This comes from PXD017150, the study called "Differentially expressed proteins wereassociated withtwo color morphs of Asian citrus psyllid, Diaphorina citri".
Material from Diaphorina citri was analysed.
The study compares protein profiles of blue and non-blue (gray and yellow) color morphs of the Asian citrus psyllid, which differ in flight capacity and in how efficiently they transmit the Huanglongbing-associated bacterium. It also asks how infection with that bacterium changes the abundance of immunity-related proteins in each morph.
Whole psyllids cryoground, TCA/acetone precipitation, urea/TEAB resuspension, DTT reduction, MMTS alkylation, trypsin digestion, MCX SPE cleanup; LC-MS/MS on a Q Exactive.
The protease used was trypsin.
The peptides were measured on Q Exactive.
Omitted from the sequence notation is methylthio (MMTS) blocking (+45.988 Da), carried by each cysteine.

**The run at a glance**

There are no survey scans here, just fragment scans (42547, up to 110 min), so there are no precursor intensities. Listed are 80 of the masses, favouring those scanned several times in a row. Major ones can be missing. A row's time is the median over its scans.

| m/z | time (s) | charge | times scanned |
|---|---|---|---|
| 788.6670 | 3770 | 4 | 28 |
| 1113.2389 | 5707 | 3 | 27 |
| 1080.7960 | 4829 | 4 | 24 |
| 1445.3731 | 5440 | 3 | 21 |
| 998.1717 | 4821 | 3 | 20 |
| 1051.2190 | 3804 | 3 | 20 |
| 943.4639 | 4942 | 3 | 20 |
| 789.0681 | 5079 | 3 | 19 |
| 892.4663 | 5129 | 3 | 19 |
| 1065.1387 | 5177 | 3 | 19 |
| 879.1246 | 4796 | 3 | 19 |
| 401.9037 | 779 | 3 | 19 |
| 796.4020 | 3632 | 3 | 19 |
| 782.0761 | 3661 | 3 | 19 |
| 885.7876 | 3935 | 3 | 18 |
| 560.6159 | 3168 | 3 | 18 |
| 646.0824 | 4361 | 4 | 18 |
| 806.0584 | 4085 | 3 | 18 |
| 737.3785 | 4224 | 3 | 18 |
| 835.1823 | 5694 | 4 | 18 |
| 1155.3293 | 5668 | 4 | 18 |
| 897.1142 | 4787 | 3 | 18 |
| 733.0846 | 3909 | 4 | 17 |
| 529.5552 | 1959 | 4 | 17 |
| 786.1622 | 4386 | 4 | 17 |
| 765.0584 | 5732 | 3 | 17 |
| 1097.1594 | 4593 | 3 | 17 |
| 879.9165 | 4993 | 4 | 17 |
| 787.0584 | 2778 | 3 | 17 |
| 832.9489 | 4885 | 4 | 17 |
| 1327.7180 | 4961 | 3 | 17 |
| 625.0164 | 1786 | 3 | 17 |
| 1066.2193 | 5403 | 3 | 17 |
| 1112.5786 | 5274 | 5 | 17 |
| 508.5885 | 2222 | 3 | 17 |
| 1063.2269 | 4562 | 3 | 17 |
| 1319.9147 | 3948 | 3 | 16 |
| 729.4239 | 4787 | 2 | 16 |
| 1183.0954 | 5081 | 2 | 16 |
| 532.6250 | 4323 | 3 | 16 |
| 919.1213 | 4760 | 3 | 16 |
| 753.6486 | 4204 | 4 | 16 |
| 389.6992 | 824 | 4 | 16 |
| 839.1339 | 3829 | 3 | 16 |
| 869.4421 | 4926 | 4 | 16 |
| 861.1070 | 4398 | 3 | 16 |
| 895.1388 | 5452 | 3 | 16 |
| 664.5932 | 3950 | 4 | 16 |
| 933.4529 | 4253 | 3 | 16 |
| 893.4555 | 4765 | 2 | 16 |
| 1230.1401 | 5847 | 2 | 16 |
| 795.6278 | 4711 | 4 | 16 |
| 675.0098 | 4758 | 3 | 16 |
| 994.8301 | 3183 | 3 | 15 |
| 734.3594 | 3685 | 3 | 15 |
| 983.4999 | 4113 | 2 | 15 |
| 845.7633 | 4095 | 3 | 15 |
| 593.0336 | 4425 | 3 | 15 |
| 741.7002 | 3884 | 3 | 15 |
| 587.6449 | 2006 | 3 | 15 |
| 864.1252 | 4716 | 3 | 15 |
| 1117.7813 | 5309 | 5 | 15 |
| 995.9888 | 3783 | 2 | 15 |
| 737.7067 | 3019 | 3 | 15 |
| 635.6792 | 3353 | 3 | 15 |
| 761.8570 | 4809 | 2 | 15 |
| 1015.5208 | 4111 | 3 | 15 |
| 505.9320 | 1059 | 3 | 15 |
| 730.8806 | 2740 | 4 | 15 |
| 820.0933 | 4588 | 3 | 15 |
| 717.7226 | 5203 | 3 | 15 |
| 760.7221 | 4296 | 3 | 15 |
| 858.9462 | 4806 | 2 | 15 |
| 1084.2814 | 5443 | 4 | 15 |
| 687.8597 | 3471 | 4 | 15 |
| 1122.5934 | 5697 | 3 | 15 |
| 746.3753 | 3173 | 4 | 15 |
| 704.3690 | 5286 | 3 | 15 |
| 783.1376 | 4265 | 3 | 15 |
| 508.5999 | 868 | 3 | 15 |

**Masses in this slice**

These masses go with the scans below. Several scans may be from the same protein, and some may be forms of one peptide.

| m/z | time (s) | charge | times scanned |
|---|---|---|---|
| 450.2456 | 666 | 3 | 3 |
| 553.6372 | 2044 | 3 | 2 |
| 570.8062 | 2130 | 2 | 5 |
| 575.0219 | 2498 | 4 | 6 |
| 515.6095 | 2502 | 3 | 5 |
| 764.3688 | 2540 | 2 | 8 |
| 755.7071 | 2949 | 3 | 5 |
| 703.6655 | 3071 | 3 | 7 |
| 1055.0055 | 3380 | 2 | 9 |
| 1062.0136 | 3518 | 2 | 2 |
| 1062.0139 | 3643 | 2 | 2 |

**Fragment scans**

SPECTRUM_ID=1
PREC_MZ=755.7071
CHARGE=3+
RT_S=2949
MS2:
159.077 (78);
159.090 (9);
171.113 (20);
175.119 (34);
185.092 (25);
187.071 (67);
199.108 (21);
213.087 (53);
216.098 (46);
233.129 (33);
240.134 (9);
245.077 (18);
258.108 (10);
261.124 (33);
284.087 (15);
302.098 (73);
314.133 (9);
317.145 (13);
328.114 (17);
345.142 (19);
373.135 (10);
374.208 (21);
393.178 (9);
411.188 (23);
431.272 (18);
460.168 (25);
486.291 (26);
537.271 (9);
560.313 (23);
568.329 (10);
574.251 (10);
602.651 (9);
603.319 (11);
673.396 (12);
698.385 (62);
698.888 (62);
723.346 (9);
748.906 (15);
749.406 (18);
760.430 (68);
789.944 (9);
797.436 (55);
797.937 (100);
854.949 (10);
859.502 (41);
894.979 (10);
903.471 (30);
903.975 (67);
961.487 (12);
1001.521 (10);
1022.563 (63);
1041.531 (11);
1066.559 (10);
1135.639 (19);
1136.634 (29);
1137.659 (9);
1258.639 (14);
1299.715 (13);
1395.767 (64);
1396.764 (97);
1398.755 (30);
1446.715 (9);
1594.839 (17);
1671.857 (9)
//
Candidate: SAGEDPDPTPYLYVSLEQKR, probability 99%
Protein: Myosin heavy chain, muscle-like isoform X2 (LOC103524328, A0A3Q0JLG5)
Peak annotations: 159.08 = b2, 175.12 = y1, 216.10 = b3, 258.11 = int AGE, 284.09 = int GED-H2O, 302.10 = int GED, 314.13 = int DPT, 317.15 = a4, 328.11 = int DPD, 345.14 = b4, 373.14 = int AGED, 374.21 = int PYL, 411.19 = int PDPT, 431.27 = y3, 460.17 = b5, 537.27 = int PYLY, 560.31 = y4, 568.33 = y9²⁺, 673.40 = y5, 698.39 = y11²⁺, 698.89 = y11²⁺+i, 748.91 = y12²⁺, 749.41 = y12²⁺+i, 760.43 = y6, 797.44 = y13²⁺, 797.94 = y13²⁺+i, 854.95 = y14²⁺, 859.50 = y7, 903.47 = y15²⁺, 1022.56 = y8, 1135.64 = y9, 1395.77 = y11, 1396.76 = y11+i

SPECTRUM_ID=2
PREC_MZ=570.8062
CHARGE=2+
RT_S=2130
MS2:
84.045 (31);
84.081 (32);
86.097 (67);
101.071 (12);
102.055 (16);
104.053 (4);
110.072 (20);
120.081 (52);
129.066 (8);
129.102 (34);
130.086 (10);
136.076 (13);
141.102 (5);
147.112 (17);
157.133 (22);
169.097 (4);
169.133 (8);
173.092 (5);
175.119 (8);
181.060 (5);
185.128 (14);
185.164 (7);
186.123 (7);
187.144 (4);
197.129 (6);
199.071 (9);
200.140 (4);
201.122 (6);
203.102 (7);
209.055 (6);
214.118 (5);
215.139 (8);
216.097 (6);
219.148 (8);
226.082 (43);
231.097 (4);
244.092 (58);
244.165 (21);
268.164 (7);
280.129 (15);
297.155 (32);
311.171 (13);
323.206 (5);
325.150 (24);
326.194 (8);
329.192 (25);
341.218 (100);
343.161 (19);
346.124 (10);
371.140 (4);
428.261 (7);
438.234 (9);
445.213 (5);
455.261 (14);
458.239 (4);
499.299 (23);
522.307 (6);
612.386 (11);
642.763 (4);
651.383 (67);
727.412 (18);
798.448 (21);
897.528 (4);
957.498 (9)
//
Candidate: ENVFPVNPPK, probability 99%
Protein: a variant or close relative of Myosin heavy chain, muscle-like isoform X2 (LOC103524328, A0A3Q0JLG5)
Peak annotations: 84.05 = E-H2O immonium, 84.08 = K-NH3 immonium, 102.06 = a1, 120.08 = F immonium, 129.10 = y1-H2O, 130.09 = y1-NH3, 147.11 = y1, 169.13 = int PV-CO, 186.12 = int NV-CO, 197.13 = int PV, 214.12 = int NV, 216.10 = a2, 226.08 = b2-H2O, 244.09 = b2, 244.17 = y2, 311.17 = int PVN, 323.21 = y3-H2O, 325.15 = b3-H2O, 326.19 = y6²⁺, 341.22 = y3, 343.16 = b3, 438.23 = y4-NH3, 455.26 = y4, 458.24 = int NVFP, 651.38 = y6, 798.45 = y7

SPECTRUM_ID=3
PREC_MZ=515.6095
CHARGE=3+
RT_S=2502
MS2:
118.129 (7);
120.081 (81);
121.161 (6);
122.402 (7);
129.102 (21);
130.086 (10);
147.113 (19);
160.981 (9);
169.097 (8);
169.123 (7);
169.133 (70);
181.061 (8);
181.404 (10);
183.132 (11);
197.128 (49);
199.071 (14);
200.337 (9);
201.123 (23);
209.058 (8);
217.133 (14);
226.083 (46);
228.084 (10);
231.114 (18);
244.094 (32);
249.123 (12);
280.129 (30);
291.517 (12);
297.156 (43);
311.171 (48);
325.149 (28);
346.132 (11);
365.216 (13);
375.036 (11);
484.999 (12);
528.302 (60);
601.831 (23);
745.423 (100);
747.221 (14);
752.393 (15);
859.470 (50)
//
Relative to scan 2, the neutral mass is about 404.21 Da heavier. Recurring here: scan 2's b2 and y1. Shifted by that mass, divided by the ion's charge: scan 2's y3 to 745.42 (y6 here), y4 to 859.47 (y7 here), y6²⁺ to 528.30 (y9²⁺ here).
Candidate: ENVFPVNPPKFEK, probability 99%
Protein: a variant or close relative of Myosin heavy chain, muscle-like isoform X2 (LOC103524328, A0A3Q0JLG5)
Peak annotations: 120.08 = F immonium, 129.10 = y1-H2O, 130.09 = y1-NH3, 147.11 = y1, 169.13 = int PV-CO, 197.13 = int PV, 226.08 = b2-H2O, 244.09 = b2, 311.17 = int PVN, 325.15 = b3-H2O, 528.30 = y9²⁺, 601.83 = y10²⁺, 745.42 = y6, 859.47 = y7

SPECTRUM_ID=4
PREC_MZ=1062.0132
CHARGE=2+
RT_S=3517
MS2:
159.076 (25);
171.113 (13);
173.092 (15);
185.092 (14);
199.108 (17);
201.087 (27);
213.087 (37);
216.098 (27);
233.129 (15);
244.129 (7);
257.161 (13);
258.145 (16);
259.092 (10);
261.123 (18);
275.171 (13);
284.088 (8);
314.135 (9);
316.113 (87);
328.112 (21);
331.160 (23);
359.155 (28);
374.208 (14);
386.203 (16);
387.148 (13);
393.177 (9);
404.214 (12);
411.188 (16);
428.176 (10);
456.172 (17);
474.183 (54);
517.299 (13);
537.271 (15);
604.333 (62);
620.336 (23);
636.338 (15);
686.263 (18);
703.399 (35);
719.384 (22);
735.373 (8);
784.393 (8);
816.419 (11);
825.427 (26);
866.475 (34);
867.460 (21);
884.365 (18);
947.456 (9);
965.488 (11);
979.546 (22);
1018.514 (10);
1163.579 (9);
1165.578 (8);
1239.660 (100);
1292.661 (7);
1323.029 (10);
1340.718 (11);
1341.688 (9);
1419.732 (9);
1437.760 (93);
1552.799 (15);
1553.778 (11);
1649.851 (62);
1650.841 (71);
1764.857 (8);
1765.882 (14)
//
Candidate: SAGE(+14.02)DPDPTPYLYVSLEQK, probability 90%
Protein: Myosin heavy chain, muscle-like isoform X2 (LOC103524328, A0A3Q0JLG5)
Peak annotations: 159.08 = b2, 171.11 = int PT-CO, 173.09 = int GE(+14.02)-CO, 185.09 = int DP-CO, 199.11 = int PT, 201.09 = int GE(+14.02), 213.09 = int DP, 216.10 = b3, 233.13 = int PY-CO, 257.16 = y2-H2O, 258.15 = y2-NH3, 259.09 = int E(+14.02)D, 261.12 = int PY, 275.17 = y2, 314.14 = int DPT, 316.11 = int GE(+14.02)D, 328.11 = int DPD, 331.16 = a4, 359.16 = b4, 374.21 = int PYL, 386.20 = y3-H2O, 387.15 = int AGE(+14.02)D, 404.21 = y3, 411.19 = int PDPT, 456.17 = b5-H2O, 474.18 = b5, 517.30 = y4, 537.27 = int PYLY, 604.33 = y5, 620.34 = y10²⁺, 636.34 = int PYLYV, 686.26 = b7, 703.40 = y6, 719.38 = y12²⁺, 735.37 = int PTPYLY, 816.42 = y14-H2O²⁺, 825.43 = y14²⁺, 866.48 = y7, 884.37 = b9, 979.55 = y8, 1239.66 = y10, 1340.72 = y11, 1437.76 = y12, 1552.80 = y13, 1649.85 = y14, 1650.84 = y14+i, 1764.86 = y15

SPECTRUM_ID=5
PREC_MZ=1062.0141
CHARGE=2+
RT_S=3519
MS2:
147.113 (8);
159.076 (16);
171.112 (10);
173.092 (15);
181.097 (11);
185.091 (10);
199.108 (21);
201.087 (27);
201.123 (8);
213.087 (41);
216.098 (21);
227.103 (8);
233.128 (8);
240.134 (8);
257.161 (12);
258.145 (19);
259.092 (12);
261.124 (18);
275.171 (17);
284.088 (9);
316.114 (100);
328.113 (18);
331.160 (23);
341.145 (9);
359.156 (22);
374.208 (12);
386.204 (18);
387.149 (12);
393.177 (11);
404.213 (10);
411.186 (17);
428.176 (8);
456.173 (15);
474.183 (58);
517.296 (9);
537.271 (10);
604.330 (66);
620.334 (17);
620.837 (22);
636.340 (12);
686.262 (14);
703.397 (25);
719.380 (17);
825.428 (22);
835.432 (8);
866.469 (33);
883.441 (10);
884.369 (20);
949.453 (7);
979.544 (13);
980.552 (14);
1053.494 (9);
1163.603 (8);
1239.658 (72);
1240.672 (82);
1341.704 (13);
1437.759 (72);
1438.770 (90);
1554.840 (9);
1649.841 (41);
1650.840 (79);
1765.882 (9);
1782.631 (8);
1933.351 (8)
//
Same precursor as scan 4 and at about the same time. The peaks in common include scan 4's y7, y8, y10, y10²⁺, y12, y12²⁺, y14 and y14²⁺.
Candidate: SAGE(+14.02)DPDPTPYLYVSLEQK, probability 90%
Protein: Myosin heavy chain, muscle-like isoform X2 (LOC103524328, A0A3Q0JLG5)
Peak annotations: 147.11 = y1, 159.08 = b2, 171.11 = int PT-CO, 173.09 = int GE(+14.02)-CO, 181.10 = int PT-H2O, 185.09 = int DP-CO, 199.11 = int PT, 201.09 = int GE(+14.02), 201.12 = int SL, 213.09 = int DP, 216.10 = b3, 233.13 = int PY-CO, 257.16 = y2-H2O, 258.15 = y2-NH3, 259.09 = int E(+14.02)D, 261.12 = int PY, 275.17 = y2, 316.11 = int GE(+14.02)D, 328.11 = int DPD, 331.16 = a4, 341.15 = b4-H2O, 359.16 = b4, 374.21 = int PYL, 386.20 = y3-H2O, 387.15 = int AGE(+14.02)D, 404.21 = y3, 411.19 = int PDPT, 456.17 = b5-H2O, 474.18 = b5, 517.30 = y4, 537.27 = int PYLY, 604.33 = y5, 620.33 = y10²⁺, 620.84 = y10²⁺+i, 636.34 = int PYLYV, 686.26 = b7, 703.40 = y6, 719.38 = y12²⁺, 825.43 = y14²⁺, 866.47 = y7, 884.37 = b9, 979.54 = y8, 980.55 = y8+i, 1053.49 = prec-NH3²⁺, 1239.66 = y10, 1240.67 = y10+i, 1437.76 = y12, 1438.77 = y12+i, 1649.84 = y14, 1650.84 = y14+i

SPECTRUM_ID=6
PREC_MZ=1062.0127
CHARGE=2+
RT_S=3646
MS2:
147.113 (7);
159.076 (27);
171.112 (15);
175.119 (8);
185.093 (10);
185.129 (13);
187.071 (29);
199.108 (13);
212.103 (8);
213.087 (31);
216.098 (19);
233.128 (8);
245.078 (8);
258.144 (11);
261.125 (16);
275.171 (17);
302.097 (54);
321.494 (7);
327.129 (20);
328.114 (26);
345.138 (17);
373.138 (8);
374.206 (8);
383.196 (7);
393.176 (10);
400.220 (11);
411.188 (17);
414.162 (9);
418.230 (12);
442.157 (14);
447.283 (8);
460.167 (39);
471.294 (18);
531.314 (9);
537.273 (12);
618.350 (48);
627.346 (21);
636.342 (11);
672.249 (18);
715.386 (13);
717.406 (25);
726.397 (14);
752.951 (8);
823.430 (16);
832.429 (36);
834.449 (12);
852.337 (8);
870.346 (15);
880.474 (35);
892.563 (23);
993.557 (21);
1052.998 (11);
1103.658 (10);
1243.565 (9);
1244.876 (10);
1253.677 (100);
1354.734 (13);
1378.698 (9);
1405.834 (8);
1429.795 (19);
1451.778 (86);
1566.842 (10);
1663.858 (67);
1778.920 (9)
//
The same precursor as scan 4, but 2 min later. A modification may sit on another residue here, which would move the fragments between the two sites. Recurring here: that scan's b2, b3 and y2.
Candidate: SAGEDPDPTPYLYVSLE(+14.02)QK, probability 90%
Protein: Myosin heavy chain, muscle-like isoform X2 (LOC103524328, A0A3Q0JLG5)
Peak annotations: 147.11 = y1, 159.08 = b2, 171.11 = int PT-CO, 185.09 = int DP-CO, 187.07 = int GE, 199.11 = int PT, 213.09 = int DP, 216.10 = b3, 233.13 = int PY-CO, 245.08 = int ED, 258.14 = y2-NH3, 261.13 = int PY, 275.17 = y2, 302.10 = int GED, 327.13 = b4-H2O, 328.11 = int DPD, 345.14 = b4, 373.14 = int AGED, 374.21 = int PYL, 400.22 = y3-H2O, 411.19 = int PDPT, 418.23 = y3, 442.16 = b5-H2O, 460.17 = b5, 531.31 = y4, 537.27 = int PYLY, 618.35 = y5, 627.35 = y10²⁺, 636.34 = int PYLYV, 672.25 = b7, 717.41 = y6, 726.40 = y12²⁺, 823.43 = y14-H2O²⁺, 832.43 = y14²⁺, 852.34 = b9-H2O, 870.35 = b9, 880.47 = y7, 993.56 = y8, 1053.00 = prec-H2O²⁺, 1243.57 = b12, 1253.68 = y10, 1354.73 = y11, 1451.78 = y12, 1663.86 = y14, 1778.92 = y15

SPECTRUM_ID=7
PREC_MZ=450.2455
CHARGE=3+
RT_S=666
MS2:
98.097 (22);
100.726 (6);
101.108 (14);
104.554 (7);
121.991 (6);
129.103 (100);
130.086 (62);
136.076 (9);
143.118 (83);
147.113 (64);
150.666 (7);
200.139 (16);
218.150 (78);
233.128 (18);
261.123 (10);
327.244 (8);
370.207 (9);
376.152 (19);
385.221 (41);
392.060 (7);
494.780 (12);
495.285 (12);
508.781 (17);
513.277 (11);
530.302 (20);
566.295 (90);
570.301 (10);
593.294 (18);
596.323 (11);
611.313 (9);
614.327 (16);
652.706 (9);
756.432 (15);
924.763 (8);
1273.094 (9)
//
Candidate: RIDQTK(+14.02)PYDAK, probability 90%
Protein: Myosin heavy chain, muscle-like isoform X2 (LOC103524328, A0A3Q0JLG5)
Peak annotations: 101.11 = K immonium, 129.10 = y1-H2O, 130.09 = y1-NH3, 136.08 = Y immonium, 147.11 = y1, 200.14 = y2-H2O, 218.15 = y2, 233.13 = int PY-CO, 261.12 = int PY, 370.21 = b6-NH3²⁺, 376.15 = int PYD, 385.22 = b3, 508.78 = b8²⁺, 513.28 = b4, 566.30 = b9²⁺, 593.29 = y5, 614.33 = b5, 756.43 = b6

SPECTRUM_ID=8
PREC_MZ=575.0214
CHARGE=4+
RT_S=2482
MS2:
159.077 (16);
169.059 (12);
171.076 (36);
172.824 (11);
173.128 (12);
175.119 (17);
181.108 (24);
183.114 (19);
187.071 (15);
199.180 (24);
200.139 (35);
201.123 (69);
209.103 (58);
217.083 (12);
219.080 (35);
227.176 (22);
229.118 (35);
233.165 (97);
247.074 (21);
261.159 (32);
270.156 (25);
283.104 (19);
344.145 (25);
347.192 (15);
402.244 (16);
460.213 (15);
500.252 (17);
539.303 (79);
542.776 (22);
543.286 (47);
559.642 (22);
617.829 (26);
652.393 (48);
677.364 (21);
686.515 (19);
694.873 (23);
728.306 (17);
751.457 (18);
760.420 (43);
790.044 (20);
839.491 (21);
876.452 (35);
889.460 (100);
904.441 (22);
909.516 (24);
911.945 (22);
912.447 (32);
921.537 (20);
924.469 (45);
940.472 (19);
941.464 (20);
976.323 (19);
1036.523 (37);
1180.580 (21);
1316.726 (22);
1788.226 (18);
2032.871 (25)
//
Candidate: VEDMADM(+15.99)THLNDASVLHNLR, probability 90%; else VEDM(+15.99)ADMTHLNDASVLHNLR, probability 5%
Too few site-determining ions to place the modification firmly.
Protein: a variant or close relative of Myosin heavy chain, muscle-like isoform X2 (LOC103524328, A0A3Q0JLG5)
Peak annotations, assuming the first: 175.12 = y1, 201.12 = a2, 229.12 = b2, 270.16 = y4²⁺, 344.15 = b3, 402.24 = y3, 539.30 = y4, 617.83 = y11-NH3²⁺, 652.39 = y5, 694.87 = y12²⁺, 751.46 = y6, 911.95 = y16²⁺, 912.45 = y16²⁺+i

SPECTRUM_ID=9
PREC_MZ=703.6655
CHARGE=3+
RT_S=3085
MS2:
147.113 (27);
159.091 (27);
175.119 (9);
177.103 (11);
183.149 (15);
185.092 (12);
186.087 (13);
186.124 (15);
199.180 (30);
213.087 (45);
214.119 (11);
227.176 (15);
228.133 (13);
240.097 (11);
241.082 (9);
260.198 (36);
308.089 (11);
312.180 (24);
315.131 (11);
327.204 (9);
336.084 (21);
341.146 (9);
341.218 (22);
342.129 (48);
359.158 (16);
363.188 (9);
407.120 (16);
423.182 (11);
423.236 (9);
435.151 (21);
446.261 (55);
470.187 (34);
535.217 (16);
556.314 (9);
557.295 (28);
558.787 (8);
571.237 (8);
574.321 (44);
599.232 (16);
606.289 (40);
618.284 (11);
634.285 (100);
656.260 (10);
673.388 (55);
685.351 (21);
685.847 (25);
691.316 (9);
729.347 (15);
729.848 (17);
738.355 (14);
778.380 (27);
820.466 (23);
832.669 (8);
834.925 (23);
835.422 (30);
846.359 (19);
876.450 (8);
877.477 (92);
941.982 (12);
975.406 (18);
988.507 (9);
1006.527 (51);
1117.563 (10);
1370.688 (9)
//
Candidate: KACWVPDEQEGFVQGEIK, probability 99%
Protein: Myosin heavy chain, muscle-like isoform X2 (LOC103524328, A0A3Q0JLG5)
Peak annotations: 147.11 = y1, 159.09 = W immonium, 185.09 = int PD-CO, 186.09 = int QG, 213.09 = int PD, 228.13 = int VQ, 260.20 = y2, 308.09 = int CW-CO, 315.13 = int QEG, 336.08 = int CW, 342.13 = int PDE, 407.12 = int ACW, 435.15 = int CWV, 446.26 = y4, 470.19 = int PDEQ, 535.22 = b4, 556.31 = y5-H2O, 557.30 = y5-NH3, 558.79 = y10-H2O²⁺, 574.32 = y5, 599.23 = int PDEQE, 606.29 = a5, 634.29 = b5, 673.39 = y6, 729.35 = y13-H2O²⁺, 729.85 = y13-NH3²⁺, 738.36 = y13²⁺, 846.36 = b7, 877.48 = y8, 975.41 = b8, 988.51 = y9-H2O, 1006.53 = y9, 1117.56 = y10-NH3

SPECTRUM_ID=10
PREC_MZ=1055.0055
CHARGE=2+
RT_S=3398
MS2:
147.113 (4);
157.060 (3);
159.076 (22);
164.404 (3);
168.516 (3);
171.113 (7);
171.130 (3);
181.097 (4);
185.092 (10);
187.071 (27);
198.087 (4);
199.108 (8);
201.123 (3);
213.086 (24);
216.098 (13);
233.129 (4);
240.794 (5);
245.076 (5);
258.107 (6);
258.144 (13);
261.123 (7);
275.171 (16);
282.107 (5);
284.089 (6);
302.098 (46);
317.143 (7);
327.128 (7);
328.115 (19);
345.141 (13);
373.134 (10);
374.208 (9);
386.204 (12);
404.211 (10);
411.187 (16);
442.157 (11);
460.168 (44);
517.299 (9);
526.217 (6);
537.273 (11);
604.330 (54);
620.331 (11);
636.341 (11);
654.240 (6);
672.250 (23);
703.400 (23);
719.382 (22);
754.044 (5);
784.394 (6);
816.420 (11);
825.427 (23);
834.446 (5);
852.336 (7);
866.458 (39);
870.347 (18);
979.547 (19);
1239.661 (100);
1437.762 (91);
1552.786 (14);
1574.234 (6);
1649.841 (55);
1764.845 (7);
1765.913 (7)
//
Compared with scan 6, this peptide measures about 14.01 Da lighter. The peaks in common include scan 6's b2, b3, b4, b5, b7, b9, y1 and y2. Moved by the same mass: that scan's y3 to 404.21, y4 to 517.30, y5 to 604.33, y6 to 703.40, y7 to 866.46.
Candidate: SAGEDPDPTPYLYVSLEQK, probability 99%
Protein: Myosin heavy chain, muscle-like isoform X2 (LOC103524328, A0A3Q0JLG5)
Peak annotations: 147.11 = y1, 159.08 = b2, 171.11 = int PT-CO, 181.10 = int PT-H2O, 185.09 = int DP-CO, 187.07 = int GE, 198.09 = b3-H2O, 199.11 = int PT, 201.12 = int SL, 213.09 = int DP, 216.10 = b3, 233.13 = int PY-CO, 245.08 = int ED, 258.11 = int EQ, 258.14 = y2-NH3, 261.12 = int PY, 275.17 = y2, 284.09 = int GED-H2O, 302.10 = int GED, 317.14 = a4, 327.13 = b4-H2O, 328.12 = int DPD, 345.14 = b4, 373.13 = int AGED, 374.21 = int PYL, 386.20 = y3-H2O, 404.21 = y3, 411.19 = int PDPT, 442.16 = b5-H2O, 460.17 = b5, 517.30 = y4, 537.27 = int PYLY, 604.33 = y5, 620.33 = y10²⁺, 636.34 = int PYLYV, 654.24 = b7-H2O, 672.25 = b7, 703.40 = y6, 719.38 = y12²⁺, 816.42 = y14-H2O²⁺, 825.43 = y14²⁺, 852.34 = b9-H2O, 866.46 = y7, 870.35 = b9, 979.55 = y8, 1239.66 = y10, 1437.76 = y12, 1552.79 = y13, 1649.84 = y14

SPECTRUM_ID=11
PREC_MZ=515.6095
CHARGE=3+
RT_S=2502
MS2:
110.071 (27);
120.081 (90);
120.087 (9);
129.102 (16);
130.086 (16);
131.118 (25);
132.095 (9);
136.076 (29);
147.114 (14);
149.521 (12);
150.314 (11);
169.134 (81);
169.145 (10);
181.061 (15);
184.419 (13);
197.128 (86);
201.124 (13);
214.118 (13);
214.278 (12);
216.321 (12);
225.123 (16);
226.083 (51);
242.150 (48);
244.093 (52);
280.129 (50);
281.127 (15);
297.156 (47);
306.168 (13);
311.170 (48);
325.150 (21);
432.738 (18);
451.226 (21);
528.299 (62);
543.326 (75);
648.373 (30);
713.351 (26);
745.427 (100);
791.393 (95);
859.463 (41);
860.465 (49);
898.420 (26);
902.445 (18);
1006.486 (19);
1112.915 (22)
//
Same precursor as scan 3 and at about the same time. Recurring here: scan 3's b2, y1, y6, y7 and y9²⁺.
Candidate: ENVFPVNPPKFEK, probability 99%
Protein: a variant or close relative of Myosin heavy chain, muscle-like isoform X2 (LOC103524328, A0A3Q0JLG5)
Peak annotations: 120.08 = F immonium, 129.10 = y1-H2O, 130.09 = y1-NH3, 147.11 = y1, 226.08 = b2-H2O, 244.09 = b2, 311.17 = int PVN, 325.15 = b3-H2O, 528.30 = y9²⁺, 648.37 = y5, 745.43 = y6, 859.46 = y7

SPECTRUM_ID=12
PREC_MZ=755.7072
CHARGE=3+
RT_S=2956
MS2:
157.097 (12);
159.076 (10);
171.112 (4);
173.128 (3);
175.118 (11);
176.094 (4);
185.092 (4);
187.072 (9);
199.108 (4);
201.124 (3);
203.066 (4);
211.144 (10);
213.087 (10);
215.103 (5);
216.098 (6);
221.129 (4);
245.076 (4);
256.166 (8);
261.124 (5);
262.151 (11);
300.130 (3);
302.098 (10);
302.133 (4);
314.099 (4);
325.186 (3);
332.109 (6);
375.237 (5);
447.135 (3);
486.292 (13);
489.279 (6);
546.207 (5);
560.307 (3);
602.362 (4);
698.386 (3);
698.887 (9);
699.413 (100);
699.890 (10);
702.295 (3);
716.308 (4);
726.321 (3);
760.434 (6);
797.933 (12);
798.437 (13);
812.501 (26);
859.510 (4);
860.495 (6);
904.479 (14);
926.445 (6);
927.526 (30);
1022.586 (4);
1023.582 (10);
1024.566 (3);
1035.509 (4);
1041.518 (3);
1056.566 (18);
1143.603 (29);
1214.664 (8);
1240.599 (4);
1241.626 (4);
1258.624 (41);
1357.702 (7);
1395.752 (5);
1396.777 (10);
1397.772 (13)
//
Same precursor as scan 1 and at about the same time. Recurring here: that scan's b2, b3, y1, y4, y6, y7, y11 and y11²⁺.
Candidate: SAGEDPDPTPYLYVSLEQKR, probability 90%
Protein: Myosin heavy chain, muscle-like isoform X2 (LOC103524328, A0A3Q0JLG5)
Peak annotations: 159.08 = b2, 175.12 = y1, 216.10 = b3, 560.31 = y4, 698.39 = y11²⁺, 760.43 = y6, 859.51 = y7, 1395.75 = y11

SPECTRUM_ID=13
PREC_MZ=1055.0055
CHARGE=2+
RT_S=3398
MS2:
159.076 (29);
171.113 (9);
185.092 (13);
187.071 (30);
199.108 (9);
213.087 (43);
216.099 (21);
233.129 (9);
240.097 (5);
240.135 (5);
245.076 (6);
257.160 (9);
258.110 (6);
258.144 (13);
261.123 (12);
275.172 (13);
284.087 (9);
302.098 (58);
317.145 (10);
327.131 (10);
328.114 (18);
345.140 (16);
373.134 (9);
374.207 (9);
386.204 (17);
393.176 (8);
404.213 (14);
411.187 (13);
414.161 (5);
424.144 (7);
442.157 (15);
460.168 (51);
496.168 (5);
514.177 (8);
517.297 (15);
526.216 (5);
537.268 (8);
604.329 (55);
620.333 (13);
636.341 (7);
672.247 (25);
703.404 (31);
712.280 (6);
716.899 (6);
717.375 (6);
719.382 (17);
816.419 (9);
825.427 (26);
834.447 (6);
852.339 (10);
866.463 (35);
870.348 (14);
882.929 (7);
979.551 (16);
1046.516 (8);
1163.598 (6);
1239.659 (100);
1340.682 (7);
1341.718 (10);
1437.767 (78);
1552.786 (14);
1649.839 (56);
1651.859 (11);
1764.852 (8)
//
The same precursor as scan 10 and at about the same time. The peaks in common include that scan's y8, y10, y10²⁺, y12, y12²⁺, y13, y14 and y14²⁺.
Candidate: SAGEDPDPTPYLYVSLEQK, probability 99%
Protein: Myosin heavy chain, muscle-like isoform X2 (LOC103524328, A0A3Q0JLG5)
Peak annotations: 159.08 = b2, 171.11 = int PT-CO, 185.09 = int DP-CO, 187.07 = int GE, 199.11 = int PT, 213.09 = int DP, 216.10 = b3, 233.13 = int PY-CO, 240.10 = int EQ-H2O, 245.08 = int ED, 257.16 = y2-H2O, 258.11 = int EQ, 258.14 = y2-NH3, 261.12 = int PY, 275.17 = y2, 284.09 = int GED-H2O, 302.10 = int GED, 317.15 = a4, 327.13 = b4-H2O, 328.11 = int DPD, 345.14 = b4, 373.13 = int AGED, 374.21 = int PYL, 386.20 = y3-H2O, 404.21 = y3, 411.19 = int PDPT, 442.16 = b5-H2O, 460.17 = b5, 517.30 = y4, 537.27 = int PYLY, 604.33 = y5, 620.33 = y10²⁺, 636.34 = int PYLYV, 672.25 = b7, 703.40 = y6, 719.38 = y12²⁺, 816.42 = y14-H2O²⁺, 825.43 = y14²⁺, 852.34 = b9-H2O, 866.46 = y7, 870.35 = b9, 882.93 = y15²⁺, 979.55 = y8, 1239.66 = y10, 1437.77 = y12, 1552.79 = y13, 1649.84 = y14, 1764.85 = y15

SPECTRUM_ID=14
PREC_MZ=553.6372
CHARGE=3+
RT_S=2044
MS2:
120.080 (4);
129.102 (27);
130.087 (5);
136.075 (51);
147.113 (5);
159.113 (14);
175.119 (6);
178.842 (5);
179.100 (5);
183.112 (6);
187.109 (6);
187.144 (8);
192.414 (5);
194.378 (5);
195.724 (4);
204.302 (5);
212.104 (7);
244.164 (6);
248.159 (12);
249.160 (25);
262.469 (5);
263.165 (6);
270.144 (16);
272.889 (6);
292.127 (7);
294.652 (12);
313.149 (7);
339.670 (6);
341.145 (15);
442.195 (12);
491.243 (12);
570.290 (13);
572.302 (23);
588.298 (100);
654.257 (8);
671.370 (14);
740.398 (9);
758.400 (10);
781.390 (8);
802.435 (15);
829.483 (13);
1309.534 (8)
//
Candidate: GTKGDIVSVTLPGGETK, probability 99%
Protein: a variant or close relative of Myosin heavy chain, muscle-like isoform X2 (LOC103524328, A0A3Q0JLG5)
Peak annotations: 129.10 = y1-H2O, 130.09 = y1-NH3, 147.11 = y1, 159.11 = int VS-CO, 187.11 = int VS, 212.10 = int PGG, 248.16 = y2, 270.14 = b3-NH3, 294.65 = y6²⁺, 341.15 = int PGGE, 442.20 = b5-NH3, 491.24 = y5, 570.29 = y6-H2O, 572.30 = b6, 588.30 = y6, 671.37 = b7, 740.40 = b8-H2O, 758.40 = b8, 802.44 = y8

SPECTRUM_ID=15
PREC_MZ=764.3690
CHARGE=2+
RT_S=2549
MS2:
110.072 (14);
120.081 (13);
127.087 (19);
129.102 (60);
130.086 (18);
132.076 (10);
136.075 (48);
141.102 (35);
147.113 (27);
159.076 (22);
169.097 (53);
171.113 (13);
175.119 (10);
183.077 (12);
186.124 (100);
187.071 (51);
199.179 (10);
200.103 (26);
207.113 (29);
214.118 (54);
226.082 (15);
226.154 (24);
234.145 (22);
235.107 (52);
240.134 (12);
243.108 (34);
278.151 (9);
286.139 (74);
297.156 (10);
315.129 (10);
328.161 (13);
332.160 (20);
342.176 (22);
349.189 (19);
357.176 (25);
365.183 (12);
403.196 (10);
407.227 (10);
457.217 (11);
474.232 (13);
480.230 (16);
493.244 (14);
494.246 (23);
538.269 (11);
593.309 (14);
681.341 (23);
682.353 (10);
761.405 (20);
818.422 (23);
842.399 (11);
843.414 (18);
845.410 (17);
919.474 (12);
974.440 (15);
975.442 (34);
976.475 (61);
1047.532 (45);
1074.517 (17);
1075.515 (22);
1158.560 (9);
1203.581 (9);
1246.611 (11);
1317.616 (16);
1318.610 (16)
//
Candidate: NVNQVMYSVGAMSK, probability 99%
Protein: a variant or close relative of Myosin heavy chain, muscle-like isoform X2 (LOC103524328, A0A3Q0JLG5)
Peak annotations: 129.10 = y1-H2O, 130.09 = y1-NH3, 136.08 = Y immonium, 147.11 = y1, 186.12 = a2, 214.12 = b2, 234.15 = y2, 328.16 = b3, 342.18 = int VNQ, 365.18 = y3, 493.24 = y5, 842.40 = y8

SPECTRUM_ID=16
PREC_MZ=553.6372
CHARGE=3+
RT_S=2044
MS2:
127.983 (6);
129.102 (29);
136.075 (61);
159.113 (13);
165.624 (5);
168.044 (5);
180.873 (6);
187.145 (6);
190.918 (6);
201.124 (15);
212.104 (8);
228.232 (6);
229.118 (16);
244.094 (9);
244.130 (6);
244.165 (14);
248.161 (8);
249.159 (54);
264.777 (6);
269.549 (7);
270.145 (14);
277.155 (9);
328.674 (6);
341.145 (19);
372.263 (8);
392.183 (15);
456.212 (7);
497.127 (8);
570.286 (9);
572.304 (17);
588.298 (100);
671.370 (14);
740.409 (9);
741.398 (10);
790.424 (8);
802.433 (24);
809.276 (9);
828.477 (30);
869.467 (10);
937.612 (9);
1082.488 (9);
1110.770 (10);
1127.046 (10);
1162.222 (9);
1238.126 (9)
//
Same precursor as scan 14 and at about the same time. Shared peaks include scan 14's b6, b7, y2, y6 and y8.
Candidate: GTKGDIVSVTLPGGETK, probability 90%
Protein: a variant or close relative of Myosin heavy chain, muscle-like isoform X2 (LOC103524328, A0A3Q0JLG5)
Peak annotations: 129.10 = y1-H2O, 212.10 = int PGG, 244.09 = int GGE, 248.16 = y2, 270.15 = b3-NH3, 341.15 = int PGGE, 570.29 = y6-H2O, 572.30 = b6, 588.30 = y6, 671.37 = b7, 802.43 = y8

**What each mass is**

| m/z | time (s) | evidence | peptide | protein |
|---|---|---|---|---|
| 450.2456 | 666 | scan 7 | RIDQTK(+14.02)PYDAK | Myosin heavy chain, muscle-like isoform X2 (A0A3Q0JLG5) |
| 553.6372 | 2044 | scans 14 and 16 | GTKGDIVSVTLPGGETK | a variant or close relative of Myosin heavy chain, muscle-like isoform X2 (A0A3Q0JLG5) |
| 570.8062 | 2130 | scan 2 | ENVFPVNPPK | a variant or close relative of Myosin heavy chain, muscle-like isoform X2 (A0A3Q0JLG5) |
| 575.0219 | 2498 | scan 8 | VEDMADM(+15.99)THLNDASVLHNLR (site uncertain) | a variant or close relative of Myosin heavy chain, muscle-like isoform X2 (A0A3Q0JLG5) |
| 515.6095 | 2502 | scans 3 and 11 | ENVFPVNPPKFEK | a variant or close relative of Myosin heavy chain, muscle-like isoform X2 (A0A3Q0JLG5) |
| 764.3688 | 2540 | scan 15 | NVNQVMYSVGAMSK | a variant or close relative of Myosin heavy chain, muscle-like isoform X2 (A0A3Q0JLG5) |
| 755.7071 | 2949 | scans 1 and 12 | SAGEDPDPTPYLYVSLEQKR | Myosin heavy chain, muscle-like isoform X2 (A0A3Q0JLG5) |
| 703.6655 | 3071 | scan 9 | KACWVPDEQEGFVQGEIK | Myosin heavy chain, muscle-like isoform X2 (A0A3Q0JLG5) |
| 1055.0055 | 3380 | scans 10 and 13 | SAGEDPDPTPYLYVSLEQK | Myosin heavy chain, muscle-like isoform X2 (A0A3Q0JLG5) |
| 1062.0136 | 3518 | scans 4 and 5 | SAGE(+14.02)DPDPTPYLYVSLEQK | Myosin heavy chain, muscle-like isoform X2 (A0A3Q0JLG5) |
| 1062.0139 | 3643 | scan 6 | SAGEDPDPTPYLYVSLE(+14.02)QK | Myosin heavy chain, muscle-like isoform X2 (A0A3Q0JLG5) |

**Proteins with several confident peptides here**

- Scans 1, 2, 3, 4, 5, 6, 7, 8, 9, 10, 11, 12, 13, 14, 15 and 16: 9 peptides of Myosin heavy chain, muscle-like isoform X2 (LOC103524328, A0A3Q0JLG5) or of its close relatives.